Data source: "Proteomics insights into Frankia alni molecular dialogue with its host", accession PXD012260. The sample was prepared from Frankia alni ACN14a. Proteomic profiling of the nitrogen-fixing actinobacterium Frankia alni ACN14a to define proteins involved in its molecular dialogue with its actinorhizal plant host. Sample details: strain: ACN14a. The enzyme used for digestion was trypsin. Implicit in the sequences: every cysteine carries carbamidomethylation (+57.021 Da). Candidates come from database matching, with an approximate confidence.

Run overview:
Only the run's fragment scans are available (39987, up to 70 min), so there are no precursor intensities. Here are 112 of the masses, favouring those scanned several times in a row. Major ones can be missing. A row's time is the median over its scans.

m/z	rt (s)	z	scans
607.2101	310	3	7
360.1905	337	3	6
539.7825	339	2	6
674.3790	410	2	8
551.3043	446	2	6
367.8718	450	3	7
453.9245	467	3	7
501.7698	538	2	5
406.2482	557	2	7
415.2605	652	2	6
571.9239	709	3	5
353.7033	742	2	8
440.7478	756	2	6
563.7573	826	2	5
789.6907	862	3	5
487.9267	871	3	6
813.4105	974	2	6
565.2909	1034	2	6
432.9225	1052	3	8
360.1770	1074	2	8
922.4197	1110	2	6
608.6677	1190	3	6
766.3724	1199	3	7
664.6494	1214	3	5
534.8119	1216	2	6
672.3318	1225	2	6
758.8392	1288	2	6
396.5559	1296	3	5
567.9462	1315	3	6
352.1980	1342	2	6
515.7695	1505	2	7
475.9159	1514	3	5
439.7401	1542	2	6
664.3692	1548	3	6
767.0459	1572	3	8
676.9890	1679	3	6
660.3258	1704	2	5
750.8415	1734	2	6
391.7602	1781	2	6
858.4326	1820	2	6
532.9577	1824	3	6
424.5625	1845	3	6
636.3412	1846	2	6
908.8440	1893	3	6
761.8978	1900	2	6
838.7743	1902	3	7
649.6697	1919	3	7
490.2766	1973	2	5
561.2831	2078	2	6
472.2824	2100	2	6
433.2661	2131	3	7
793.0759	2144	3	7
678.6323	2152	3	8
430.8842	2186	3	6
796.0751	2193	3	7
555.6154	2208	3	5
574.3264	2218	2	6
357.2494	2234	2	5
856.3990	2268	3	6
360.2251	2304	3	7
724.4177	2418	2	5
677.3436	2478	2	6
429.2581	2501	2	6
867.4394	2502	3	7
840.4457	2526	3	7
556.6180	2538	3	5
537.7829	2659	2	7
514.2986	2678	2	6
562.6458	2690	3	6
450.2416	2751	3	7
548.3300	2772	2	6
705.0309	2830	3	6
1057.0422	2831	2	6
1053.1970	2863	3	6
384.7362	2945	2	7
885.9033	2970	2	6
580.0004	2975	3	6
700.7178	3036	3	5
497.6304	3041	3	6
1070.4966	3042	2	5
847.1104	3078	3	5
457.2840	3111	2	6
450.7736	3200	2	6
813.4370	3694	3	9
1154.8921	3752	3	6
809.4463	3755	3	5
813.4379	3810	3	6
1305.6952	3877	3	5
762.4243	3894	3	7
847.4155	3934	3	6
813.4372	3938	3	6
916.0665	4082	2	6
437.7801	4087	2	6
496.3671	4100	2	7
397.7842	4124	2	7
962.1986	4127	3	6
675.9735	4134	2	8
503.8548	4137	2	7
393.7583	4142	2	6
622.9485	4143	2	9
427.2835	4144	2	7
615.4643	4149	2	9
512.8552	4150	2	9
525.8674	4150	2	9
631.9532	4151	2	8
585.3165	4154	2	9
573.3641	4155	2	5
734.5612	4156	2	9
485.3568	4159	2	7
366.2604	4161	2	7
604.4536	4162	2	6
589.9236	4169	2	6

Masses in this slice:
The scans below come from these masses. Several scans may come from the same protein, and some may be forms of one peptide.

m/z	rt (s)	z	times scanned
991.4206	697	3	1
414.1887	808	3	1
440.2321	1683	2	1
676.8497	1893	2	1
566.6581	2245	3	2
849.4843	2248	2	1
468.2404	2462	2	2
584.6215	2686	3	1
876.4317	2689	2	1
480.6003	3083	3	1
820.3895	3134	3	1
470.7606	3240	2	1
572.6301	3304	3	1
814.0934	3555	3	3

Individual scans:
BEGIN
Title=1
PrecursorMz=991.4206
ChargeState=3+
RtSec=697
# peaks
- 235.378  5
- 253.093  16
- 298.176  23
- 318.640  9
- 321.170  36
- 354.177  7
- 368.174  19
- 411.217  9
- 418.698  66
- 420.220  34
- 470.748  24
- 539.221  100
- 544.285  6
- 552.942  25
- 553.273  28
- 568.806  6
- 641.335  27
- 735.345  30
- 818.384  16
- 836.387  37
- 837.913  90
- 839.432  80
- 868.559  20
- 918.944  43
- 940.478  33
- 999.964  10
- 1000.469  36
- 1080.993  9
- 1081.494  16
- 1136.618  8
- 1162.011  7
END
Peaks accounted for: none made
Suggested sequence: unknown

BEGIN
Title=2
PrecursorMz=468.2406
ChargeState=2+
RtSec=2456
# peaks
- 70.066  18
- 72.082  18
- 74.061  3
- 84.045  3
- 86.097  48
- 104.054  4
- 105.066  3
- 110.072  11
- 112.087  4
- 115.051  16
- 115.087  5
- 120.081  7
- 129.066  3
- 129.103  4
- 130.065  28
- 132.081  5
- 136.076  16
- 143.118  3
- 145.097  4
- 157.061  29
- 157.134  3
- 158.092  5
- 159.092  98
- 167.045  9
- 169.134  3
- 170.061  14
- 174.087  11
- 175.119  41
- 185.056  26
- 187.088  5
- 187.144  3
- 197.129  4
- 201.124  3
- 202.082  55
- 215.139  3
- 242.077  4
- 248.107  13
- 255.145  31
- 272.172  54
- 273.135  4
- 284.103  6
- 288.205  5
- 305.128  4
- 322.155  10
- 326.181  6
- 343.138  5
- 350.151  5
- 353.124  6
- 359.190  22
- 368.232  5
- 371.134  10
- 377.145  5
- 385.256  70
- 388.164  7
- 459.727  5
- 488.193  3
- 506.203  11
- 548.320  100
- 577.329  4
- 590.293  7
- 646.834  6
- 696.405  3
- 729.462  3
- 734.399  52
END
Peaks accounted for:
- 175.119: y(1)
- 272.172: y(2)
- 385.256: y(3)
- 548.320: y(4)
- 734.399: y(5)
- 202.082: b(2)
- 388.164: b(3)
- 158.092: y(1)-NH3
- 255.145: y(2)-NH3
- 368.232: y(3)-NH3
- 359.190: y(5)-NH3++
- 185.056: b(2)-NH3
- 371.134: b(3)-NH3
- 174.087: a(2)
- 459.727: parent-NH3++
- 322.155: int WY-CO
- 350.151: int WY
- 70.066: P immonium
- 86.097: L/I immonium
- 112.087: R-NH3 immonium
- 136.076: Y immonium
- 159.092: W immonium
Suggested sequence: SNWYLPR - almost certain

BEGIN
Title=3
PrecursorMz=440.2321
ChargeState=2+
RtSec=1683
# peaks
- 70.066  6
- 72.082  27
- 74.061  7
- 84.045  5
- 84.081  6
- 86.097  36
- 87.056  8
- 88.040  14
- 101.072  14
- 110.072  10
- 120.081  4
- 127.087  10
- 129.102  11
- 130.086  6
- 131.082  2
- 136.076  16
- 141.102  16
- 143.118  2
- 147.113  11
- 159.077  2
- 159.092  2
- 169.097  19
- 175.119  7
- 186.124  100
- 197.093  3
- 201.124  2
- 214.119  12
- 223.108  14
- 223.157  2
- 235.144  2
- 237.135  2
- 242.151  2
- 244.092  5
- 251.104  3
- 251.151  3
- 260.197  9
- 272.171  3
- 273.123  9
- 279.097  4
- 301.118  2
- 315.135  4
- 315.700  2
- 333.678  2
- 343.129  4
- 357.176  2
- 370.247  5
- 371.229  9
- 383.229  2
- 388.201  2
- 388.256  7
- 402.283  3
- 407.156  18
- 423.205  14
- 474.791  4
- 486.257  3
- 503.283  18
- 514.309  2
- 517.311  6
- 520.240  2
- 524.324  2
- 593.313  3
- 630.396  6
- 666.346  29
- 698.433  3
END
Peaks accounted for:
- 147.113: y(1)
- 260.197: y(2)
- 388.256: y(3)
- 503.283: y(4)
- 666.346: y(5)
- 333.678: y(5)++
- 214.119: b(2)
- 129.102: y(1)-H2O
- 130.086: y(1)-NH3
- 370.247: y(3)-H2O
- 371.229: y(3)-NH3
- 486.257: y(4)-NH3
- 197.093: b(2)-NH3
- 87.056: a(1)
- 186.124: a(2)
- 242.151: int QL
- 244.092: int DQ
- 251.104: int YD-CO
- 279.097: int YD
- 357.176: int DQL
- 407.156: int YDQ
- 520.240: int YDQL
- 72.082: V immonium
- 84.045: Q-NH3 immonium
- 84.081: K-NH3 immonium
- 86.097: L/I immonium
- 88.040: D immonium
- 101.072: Q immonium
- 136.076: Y immonium
Suggested sequence: NVYDQLK - almost certain

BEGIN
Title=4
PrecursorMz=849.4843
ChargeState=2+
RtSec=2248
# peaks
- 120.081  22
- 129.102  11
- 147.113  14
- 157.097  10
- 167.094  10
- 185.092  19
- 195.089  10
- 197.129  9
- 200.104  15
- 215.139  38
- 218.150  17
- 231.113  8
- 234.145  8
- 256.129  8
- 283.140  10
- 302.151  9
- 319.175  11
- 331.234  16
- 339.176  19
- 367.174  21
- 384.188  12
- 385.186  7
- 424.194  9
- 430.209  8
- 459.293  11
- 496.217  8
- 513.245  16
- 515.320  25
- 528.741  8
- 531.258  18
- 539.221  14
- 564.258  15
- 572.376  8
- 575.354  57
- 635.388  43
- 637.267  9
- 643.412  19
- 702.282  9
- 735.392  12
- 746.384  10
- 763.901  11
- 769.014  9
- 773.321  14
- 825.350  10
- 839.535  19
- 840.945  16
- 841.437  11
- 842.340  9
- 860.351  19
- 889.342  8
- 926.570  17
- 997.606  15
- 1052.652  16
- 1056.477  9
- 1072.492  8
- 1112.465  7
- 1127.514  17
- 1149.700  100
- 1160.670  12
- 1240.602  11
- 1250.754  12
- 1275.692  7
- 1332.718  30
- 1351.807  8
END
Peaks accounted for:
- 147.113: y(1)
- 234.145: y(2)
- 515.320: y(5)
- 643.412: y(6)
- 1052.652: y(10)
- 1149.700: y(11)
- 575.354: y(11)++
- 1250.754: y(12)
- 1351.807: y(13)
- 200.104: b(3)
- 129.102: y(1)-H2O
- 430.209: b(5)-H2O
- 531.258: b(6)-H2O
- 635.388: int PPAQLK
- 120.081: F immonium
Suggested sequence: AGAFTTPPAQLKPALSK - almost certain
Likely interfering peptide: TAGHGDYASPVALQLAK (2+), giving y(2) 218.150, y(3) 331.234, b(4) 367.174, b(5) 424.194, y(4) 459.293, b(6) 539.221, y(5) 572.376, b(7) 702.282, b(8) 773.321, y(8) 839.535, b(9) 860.351, y(9) 926.570, y(10) 997.606, b(11) 1056.477, b(12) 1127.514, y(11) 1160.670, b(13) 1240.602, y(12) 1275.692, y(13) 1332.718

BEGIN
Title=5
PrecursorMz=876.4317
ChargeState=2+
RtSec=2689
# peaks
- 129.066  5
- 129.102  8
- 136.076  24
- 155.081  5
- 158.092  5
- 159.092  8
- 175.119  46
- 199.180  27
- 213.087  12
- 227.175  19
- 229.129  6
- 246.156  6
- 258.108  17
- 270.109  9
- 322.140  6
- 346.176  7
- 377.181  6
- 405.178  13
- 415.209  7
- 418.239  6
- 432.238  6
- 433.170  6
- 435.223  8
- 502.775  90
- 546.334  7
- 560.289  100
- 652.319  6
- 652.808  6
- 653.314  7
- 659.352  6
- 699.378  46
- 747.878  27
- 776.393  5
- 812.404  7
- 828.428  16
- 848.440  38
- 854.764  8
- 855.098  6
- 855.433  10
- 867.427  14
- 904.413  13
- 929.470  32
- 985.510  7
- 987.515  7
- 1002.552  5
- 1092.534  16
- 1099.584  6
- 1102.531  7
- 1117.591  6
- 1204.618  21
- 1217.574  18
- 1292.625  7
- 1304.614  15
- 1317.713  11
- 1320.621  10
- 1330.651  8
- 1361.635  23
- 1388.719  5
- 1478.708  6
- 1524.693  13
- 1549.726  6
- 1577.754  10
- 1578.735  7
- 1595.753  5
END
Peaks accounted for:
- 175.119: y(1)
- 246.156: y(2)
- 432.238: y(3)
- 652.319: y(5)
- 848.440: y(7)
- 502.775: y(8)++
- 560.289: y(9)++
- 747.878: y(12)++
- 812.404: y(13)++
- 129.066: b(2)
- 258.108: b(3)
- 405.178: b(4)
- 904.413: b(8)
- 1320.621: b(12)
- 1577.754: b(14)
- 158.092: y(1)-NH3
- 229.129: y(2)-NH3
- 415.209: y(3)-NH3
- 987.515: y(8)-NH3
- 1102.531: y(9)-NH3
- 1217.574: y(10)-NH3
- 1330.651: y(11)-NH3
- 377.181: a(4)
- 1292.625: a(12)
- 867.427: parent-H2O++
- 136.076: Y immonium
- 159.092: W immonium
Suggested sequence: AGEFIDDRPVGYWAR - almost certain
Likely interfering peptide: IIYGPDYTEPANLER (2+), giving b(2) 227.175, y(6) 699.378, y(8) 929.470, y(9) 1092.534, y(11) 1304.614, y(12) 1361.635, y(13) 1524.693

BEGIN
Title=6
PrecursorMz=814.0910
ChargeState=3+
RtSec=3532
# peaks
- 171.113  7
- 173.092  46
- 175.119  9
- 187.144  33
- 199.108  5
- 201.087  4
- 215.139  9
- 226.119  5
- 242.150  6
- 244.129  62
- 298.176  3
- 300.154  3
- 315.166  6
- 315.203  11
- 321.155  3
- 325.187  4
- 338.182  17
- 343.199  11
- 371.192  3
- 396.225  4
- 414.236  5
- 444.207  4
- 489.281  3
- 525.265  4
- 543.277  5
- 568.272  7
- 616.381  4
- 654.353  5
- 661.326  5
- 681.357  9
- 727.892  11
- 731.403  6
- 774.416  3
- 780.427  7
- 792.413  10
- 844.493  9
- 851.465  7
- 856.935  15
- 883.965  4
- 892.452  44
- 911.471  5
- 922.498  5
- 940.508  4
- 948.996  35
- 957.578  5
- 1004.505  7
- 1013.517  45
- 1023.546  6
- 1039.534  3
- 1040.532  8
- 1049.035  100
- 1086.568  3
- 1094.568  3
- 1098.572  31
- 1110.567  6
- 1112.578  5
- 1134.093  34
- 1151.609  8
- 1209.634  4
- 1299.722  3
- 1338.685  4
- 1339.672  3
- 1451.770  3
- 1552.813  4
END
Peaks accounted for: none made
Suggested sequence: unidentified
Several fragments fit a peptide of similar m/z: TAAVAEIAEEFRGATAAVLTEYR (3+), giving b(2) 173.092, y(1) 175.119, b(3) 244.129, y(2) 338.182, b(4) 343.199, b(5) 414.236, b(6) 543.277, y(4) 568.272, y(5) 681.357, y(6) 780.427, y(7) 851.465, y(8) 922.498, y(9) 1023.546, y(11) 1151.609

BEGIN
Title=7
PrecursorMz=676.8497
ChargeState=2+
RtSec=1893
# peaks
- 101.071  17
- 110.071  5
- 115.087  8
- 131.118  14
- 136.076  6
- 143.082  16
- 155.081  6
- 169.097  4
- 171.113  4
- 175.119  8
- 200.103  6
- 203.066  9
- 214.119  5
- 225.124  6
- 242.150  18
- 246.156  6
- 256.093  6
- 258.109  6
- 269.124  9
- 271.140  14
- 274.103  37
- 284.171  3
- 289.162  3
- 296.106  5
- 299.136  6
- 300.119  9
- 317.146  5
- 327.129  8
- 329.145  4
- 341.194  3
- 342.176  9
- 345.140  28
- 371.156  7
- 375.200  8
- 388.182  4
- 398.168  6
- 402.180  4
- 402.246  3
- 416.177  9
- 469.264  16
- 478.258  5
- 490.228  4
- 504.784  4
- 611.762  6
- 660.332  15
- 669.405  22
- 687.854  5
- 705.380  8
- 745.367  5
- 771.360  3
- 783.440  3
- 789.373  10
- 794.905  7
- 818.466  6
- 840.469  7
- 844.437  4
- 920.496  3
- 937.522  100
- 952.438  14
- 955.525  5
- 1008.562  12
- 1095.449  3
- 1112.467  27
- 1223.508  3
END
Peaks accounted for:
- 175.119: y(1)
- 289.162: y(2)
- 402.246: y(3)
- 669.405: y(6)
- 783.440: y(7)
- 840.469: y(8)
- 937.522: y(9)
- 469.264: y(9)++
- 1008.562: y(10)
- 504.784: y(10)++
- 203.066: b(2)
- 274.103: b(3)
- 345.140: b(4)
- 416.177: b(5)
- 920.496: y(9)-NH3
- 256.093: b(3)-H2O
- 327.129: b(4)-H2O
- 398.168: b(5)-H2O
- 317.146: a(4)
- 388.182: a(5)
- 115.087: int AA-CO
- 143.082: int AA
- 155.081: int PG
- 169.097: int AP
- 171.113: int GL
- 214.119: int AAA
- 258.109: int DAA
- 269.124: int PGN
- 329.145: int DAAA
Suggested sequence: SDAAAPGNPGLLNR - almost certain
Likely interfering peptide: LQCYEGLDEAR (2+), giving b(2) 242.150, y(2) 246.156, y(3) 375.200, b(3) 402.180, y(4) 490.228, y(6) 660.332, y(7) 789.373, y(8) 952.438, y(9) 1112.467

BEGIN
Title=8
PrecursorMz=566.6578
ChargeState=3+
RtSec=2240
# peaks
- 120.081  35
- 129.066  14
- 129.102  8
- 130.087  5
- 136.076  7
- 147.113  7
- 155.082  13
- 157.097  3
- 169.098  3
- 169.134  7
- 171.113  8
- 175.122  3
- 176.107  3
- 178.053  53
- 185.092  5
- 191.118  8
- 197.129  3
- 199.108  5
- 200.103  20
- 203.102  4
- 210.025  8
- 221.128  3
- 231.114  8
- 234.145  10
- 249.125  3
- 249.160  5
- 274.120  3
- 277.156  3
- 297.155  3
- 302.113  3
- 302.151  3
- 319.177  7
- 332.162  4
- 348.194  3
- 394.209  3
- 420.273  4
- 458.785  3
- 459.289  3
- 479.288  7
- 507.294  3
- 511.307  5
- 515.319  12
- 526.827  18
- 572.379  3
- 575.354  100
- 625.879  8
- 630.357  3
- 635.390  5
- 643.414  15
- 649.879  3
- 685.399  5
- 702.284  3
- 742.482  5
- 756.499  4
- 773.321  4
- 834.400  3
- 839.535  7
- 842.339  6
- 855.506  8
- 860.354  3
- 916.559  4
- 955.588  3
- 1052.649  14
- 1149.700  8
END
The same neutral mass as scan 4, at another charge and at about the same time. The peaks in common include that scan's b(3), y(1), y(2), y(5), y(6), y(10), y(11) and y(11)++.
Peaks accounted for:
- 147.113: y(1)
- 234.145: y(2)
- 515.319: y(5)
- 643.414: y(6)
- 756.499: y(7)
- 955.588: y(9)
- 1052.649: y(10)
- 526.827: y(10)++
- 1149.700: y(11)
- 575.354: y(11)++
- 625.879: y(12)++
- 129.066: b(2)
- 200.103: b(3)
- 129.102: y(1)-H2O
- 130.087: y(1)-NH3
- 249.160: y(5)-H2O++
- 169.098: int PA
- 171.113: int TP-CO
- 185.092: int TT-H2O
- 199.108: int TP
- 203.102: int TT
- 221.128: int FT-CO
- 231.114: int FT-H2O
- 249.125: int FT
- 297.155: int PAQ
- 394.209: int PPAQ
- 507.294: int PPAQL
- 635.390: int PPAQLK
- 120.081: F immonium
Suggested sequence: AGAFTTPPAQLKPALSK - almost certain

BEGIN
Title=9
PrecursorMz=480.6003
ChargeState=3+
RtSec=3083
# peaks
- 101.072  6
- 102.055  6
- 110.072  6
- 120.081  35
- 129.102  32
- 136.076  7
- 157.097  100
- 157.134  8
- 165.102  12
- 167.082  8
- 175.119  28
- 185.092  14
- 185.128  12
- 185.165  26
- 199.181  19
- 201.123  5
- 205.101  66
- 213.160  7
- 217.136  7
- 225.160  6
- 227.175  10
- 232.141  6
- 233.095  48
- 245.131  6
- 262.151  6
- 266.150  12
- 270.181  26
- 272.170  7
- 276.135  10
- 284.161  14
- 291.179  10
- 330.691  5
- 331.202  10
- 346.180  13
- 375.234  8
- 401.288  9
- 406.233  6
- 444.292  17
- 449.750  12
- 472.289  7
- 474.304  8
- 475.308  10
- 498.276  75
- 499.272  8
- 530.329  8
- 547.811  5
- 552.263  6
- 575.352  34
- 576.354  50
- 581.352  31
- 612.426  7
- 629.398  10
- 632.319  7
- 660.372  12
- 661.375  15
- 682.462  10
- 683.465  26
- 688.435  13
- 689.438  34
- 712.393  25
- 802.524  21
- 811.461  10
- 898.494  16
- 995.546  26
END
Peaks accounted for:
- 175.119: y(1)
- 232.141: y(2)
- 444.292: y(4)
- 581.352: y(5)
- 291.179: y(5)++
- 712.393: y(6)
- 811.461: y(7)
- 406.233: y(7)++
- 898.494: y(8)
- 449.750: y(8)++
- 995.546: y(9)
- 498.276: y(9)++
- 547.811: y(10)++
- 233.095: b(2)
- 346.180: b(3)
- 205.101: a(2)
- 266.150: int VPS-H2O
- 284.161: int VPS
- 552.263: int PSVMH
- 110.072: H immonium
Suggested sequence: TMLVPSVMHIVGR - almost certain
Likely interfering peptide: GVLLTVLSR (2+), giving b(2) 157.097, y(2) 262.151, b(3) 270.181, y(3) 375.234, y(4) 474.304, y(5) 575.352, y(6) 688.435

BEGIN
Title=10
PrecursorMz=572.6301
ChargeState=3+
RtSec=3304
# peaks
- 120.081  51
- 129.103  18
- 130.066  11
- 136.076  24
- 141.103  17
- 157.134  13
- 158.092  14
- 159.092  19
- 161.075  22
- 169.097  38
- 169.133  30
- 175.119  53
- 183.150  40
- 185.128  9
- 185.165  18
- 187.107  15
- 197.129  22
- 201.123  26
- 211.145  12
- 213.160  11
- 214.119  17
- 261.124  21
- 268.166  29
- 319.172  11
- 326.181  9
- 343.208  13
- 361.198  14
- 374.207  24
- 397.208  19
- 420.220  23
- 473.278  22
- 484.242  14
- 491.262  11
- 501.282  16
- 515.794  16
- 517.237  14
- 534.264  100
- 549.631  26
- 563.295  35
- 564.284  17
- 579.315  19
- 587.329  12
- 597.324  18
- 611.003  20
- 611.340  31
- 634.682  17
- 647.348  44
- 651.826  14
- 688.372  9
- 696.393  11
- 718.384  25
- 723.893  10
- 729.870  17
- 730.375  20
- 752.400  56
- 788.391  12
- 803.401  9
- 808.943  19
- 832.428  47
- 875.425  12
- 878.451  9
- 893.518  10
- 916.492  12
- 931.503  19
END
Peaks accounted for:
- 175.119: y(1)
- 319.172: y(3)
- 420.220: y(4)
- 534.264: y(5)
- 647.348: y(6)
- 718.384: y(7)
- 832.428: y(8)
- 931.503: y(9)
- 158.092: y(1)-NH3
- 517.237: y(5)-NH3
- 161.075: a(2)
- 268.166: int PVA
- 397.208: int PVAE
- 484.242: int PVAES
- 597.324: int PVAESI
Suggested sequence: GMPVAESIVNAINTSGR - almost certain

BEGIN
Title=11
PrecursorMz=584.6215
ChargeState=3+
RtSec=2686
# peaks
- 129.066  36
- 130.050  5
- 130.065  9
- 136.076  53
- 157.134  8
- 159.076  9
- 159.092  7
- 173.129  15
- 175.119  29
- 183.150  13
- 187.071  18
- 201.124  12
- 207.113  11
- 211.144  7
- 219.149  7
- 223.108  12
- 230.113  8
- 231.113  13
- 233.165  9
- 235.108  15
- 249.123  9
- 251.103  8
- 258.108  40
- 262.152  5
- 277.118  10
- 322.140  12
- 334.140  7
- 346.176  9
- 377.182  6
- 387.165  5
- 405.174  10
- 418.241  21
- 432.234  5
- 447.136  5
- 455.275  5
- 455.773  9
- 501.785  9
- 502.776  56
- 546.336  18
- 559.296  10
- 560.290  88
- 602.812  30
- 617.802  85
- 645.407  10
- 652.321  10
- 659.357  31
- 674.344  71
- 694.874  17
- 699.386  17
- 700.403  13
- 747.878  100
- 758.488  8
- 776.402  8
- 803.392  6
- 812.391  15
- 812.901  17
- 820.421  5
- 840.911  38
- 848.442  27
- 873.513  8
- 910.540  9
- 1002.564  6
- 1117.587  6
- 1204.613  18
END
Same neutral mass as scan 5, at another charge and at about the same time. Recurring here: that scan's b(4), y(1), y(3), y(5), y(7), y(8)++, y(9)++ and y(12)++.
Peaks accounted for:
- 175.119: y(1)
- 432.234: y(3)
- 652.321: y(5)
- 848.442: y(7)
- 502.776: y(8)++
- 560.290: y(9)++
- 617.802: y(10)++
- 674.344: y(11)++
- 747.878: y(12)++
- 840.911: y(14)++
- 129.066: b(2)
- 258.108: b(3)
- 405.174: b(4)
- 803.392: y(13)-H2O++
- 387.165: b(4)-H2O
- 230.113: a(3)
- 377.182: a(4)
- 159.076: int GE-CO
- 187.071: int GE
- 249.123: int EF-CO
- 277.118: int EF
- 334.140: int GEF
- 136.076: Y immonium
- 159.092: W immonium
Suggested sequence: AGEFIDDRPVGYWAR - almost certain
Likely interfering peptide: LSYALSDEDLVKGVSR (3+), giving b(2) 201.124, y(2) 262.152, y(4) 418.241, y(5) 546.336, y(6) 645.407, y(7) 758.488, y(8) 873.513, y(9) 1002.564, y(10) 1117.587, y(11) 1204.613

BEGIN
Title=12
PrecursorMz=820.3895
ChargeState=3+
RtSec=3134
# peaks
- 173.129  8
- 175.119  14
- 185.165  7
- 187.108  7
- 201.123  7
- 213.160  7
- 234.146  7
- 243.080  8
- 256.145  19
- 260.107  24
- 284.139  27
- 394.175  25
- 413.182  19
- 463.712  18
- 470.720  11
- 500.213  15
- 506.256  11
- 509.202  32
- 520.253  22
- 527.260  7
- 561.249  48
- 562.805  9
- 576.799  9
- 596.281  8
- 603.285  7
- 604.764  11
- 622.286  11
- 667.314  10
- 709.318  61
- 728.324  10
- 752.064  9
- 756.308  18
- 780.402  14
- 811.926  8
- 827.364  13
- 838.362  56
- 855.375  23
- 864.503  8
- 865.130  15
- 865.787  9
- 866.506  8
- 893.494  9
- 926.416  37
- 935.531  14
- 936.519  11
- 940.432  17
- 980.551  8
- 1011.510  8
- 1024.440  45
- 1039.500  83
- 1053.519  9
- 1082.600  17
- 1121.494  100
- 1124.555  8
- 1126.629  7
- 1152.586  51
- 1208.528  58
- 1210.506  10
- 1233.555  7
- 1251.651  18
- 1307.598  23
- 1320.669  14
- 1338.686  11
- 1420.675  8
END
Peaks accounted for:
- 234.146: y(2)
- 394.175: y(3)
- 509.202: y(4)
- 622.286: y(5)
- 709.318: y(6)
- 838.362: y(7)
- 1024.440: y(8)
- 1121.494: y(9)
- 561.249: y(9)++
- 1208.528: y(10)
- 604.764: y(10)++
- 1307.598: y(11)
- 1420.675: y(12)
- 260.107: b(2)
- 756.308: b(7)
- 855.375: b(8)
- 926.416: b(9)
- 463.712: b(9)++
- 1039.500: b(10)
- 520.253: b(10)++
- 1152.586: b(11)
- 576.799: b(11)++
- 1251.651: b(12)
- 1338.686: b(13)
- 1320.669: b(13)-H2O
- 1011.510: a(10)
- 173.129: int SI-CO
- 185.165: int IV-CO
- 187.108: int VS
- 201.123: int SI
- 213.160: int IV
- 256.145: int PW-CO
- 284.139: int PW
- 413.182: int PWE
- 500.213: int SPWE
- 728.324: int PWESID
Suggested sequence: VCTSGNHVALIVSPWESIDCSK - highly likely

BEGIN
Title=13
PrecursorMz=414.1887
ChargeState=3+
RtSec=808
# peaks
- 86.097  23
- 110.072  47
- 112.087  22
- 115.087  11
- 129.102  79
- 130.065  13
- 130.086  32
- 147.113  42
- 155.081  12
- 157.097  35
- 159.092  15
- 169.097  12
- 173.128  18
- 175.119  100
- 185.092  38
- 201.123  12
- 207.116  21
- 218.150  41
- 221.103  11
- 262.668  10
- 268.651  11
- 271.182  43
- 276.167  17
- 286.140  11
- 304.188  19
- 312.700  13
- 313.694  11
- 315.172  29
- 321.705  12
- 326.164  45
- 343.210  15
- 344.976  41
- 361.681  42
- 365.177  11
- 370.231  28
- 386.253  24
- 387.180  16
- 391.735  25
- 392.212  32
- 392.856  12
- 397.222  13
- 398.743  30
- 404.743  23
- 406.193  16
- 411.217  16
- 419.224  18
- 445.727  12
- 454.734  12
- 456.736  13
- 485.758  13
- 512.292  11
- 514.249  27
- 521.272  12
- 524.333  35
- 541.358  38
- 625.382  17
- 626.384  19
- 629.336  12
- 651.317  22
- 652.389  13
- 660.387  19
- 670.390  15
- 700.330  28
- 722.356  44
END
Peaks accounted for:
- 175.119: y(1)
- 276.167: y(2)
- 207.116: y(3)++
- 512.292: y(4)
- 365.177: y(8)+++
- 221.103: b(2)-CH4SO
- 392.856: parent-CH4SO+++
- 110.072: H immonium
- 112.087: R-NH3 immonium
- 159.092: W immonium
Suggested sequence: M(ox)HEEWVHTR - highly likely

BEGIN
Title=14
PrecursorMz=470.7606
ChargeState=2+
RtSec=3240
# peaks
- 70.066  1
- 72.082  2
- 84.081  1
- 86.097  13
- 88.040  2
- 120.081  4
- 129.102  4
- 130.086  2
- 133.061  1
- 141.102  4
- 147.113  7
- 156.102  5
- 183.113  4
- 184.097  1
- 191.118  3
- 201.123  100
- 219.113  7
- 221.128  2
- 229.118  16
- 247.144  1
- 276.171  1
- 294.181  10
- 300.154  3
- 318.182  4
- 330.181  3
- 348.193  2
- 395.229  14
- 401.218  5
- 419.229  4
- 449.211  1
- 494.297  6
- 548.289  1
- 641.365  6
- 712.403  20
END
Peaks accounted for:
- 147.113: y(1)
- 294.181: y(2)
- 395.229: y(3)
- 494.297: y(4)
- 641.365: y(5)
- 712.403: y(6)
- 229.118: b(2)
- 300.154: b(3)
- 129.102: y(1)-H2O
- 130.086: y(1)-NH3
- 276.171: y(2)-H2O
- 348.193: y(6)-NH3++
- 88.040: a(1)
- 201.123: a(2)
- 191.118: int AF-CO
- 219.113: int AF
- 247.144: int FV
- 318.182: int AFV
- 419.229: int AFVT
- 72.082: V immonium
- 84.081: K-NH3 immonium
- 86.097: L/I immonium
- 120.081: F immonium
Suggested sequence: DIAFVTFK - almost certain

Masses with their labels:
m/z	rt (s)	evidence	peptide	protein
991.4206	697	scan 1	unknown	-
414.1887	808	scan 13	M(ox)HEEWVHTR	Integral membrane export protein (Q0RTK0)
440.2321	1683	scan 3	NVYDQLK	Integral membrane export protein (Q0RTK0)
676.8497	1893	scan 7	SDAAAPGNPGLLNR	Integral membrane export protein (Q0RTK0)
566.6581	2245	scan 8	AGAFTTPPAQLKPALSK	Integral membrane export protein (Q0RTK0)
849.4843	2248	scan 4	AGAFTTPPAQLKPALSK	Integral membrane export protein (Q0RTK0)
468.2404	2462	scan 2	SNWYLPR	Integral membrane export protein (Q0RTK0)
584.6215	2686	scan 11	AGEFIDDRPVGYWAR	Integral membrane export protein (Q0RTK0)
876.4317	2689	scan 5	AGEFIDDRPVGYWAR	Integral membrane export protein (Q0RTK0)
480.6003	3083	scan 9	TMLVPSVMHIVGR	Integral membrane export protein (Q0RTK0)
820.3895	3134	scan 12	VCTSGNHVALIVSPWESIDCSK	Integral membrane export protein (Q0RTK0)
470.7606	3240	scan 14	DIAFVTFK	Integral membrane export protein (Q0RTK0)
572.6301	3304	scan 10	GMPVAESIVNAINTSGR	Integral membrane export protein (Q0RTK0)
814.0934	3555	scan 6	unknown	-

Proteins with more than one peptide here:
- Scans 2, 3, 4, 5, 7, 8, 9, 10, 11, 12, 13 and 14: 10 peptides of Integral membrane export protein (FRAAL0423, Q0RTK0). These scans cover residues 77-129, 154-160, 271-287, 355-369, 475-482, 626-634 and 693-712 of its 756 residues.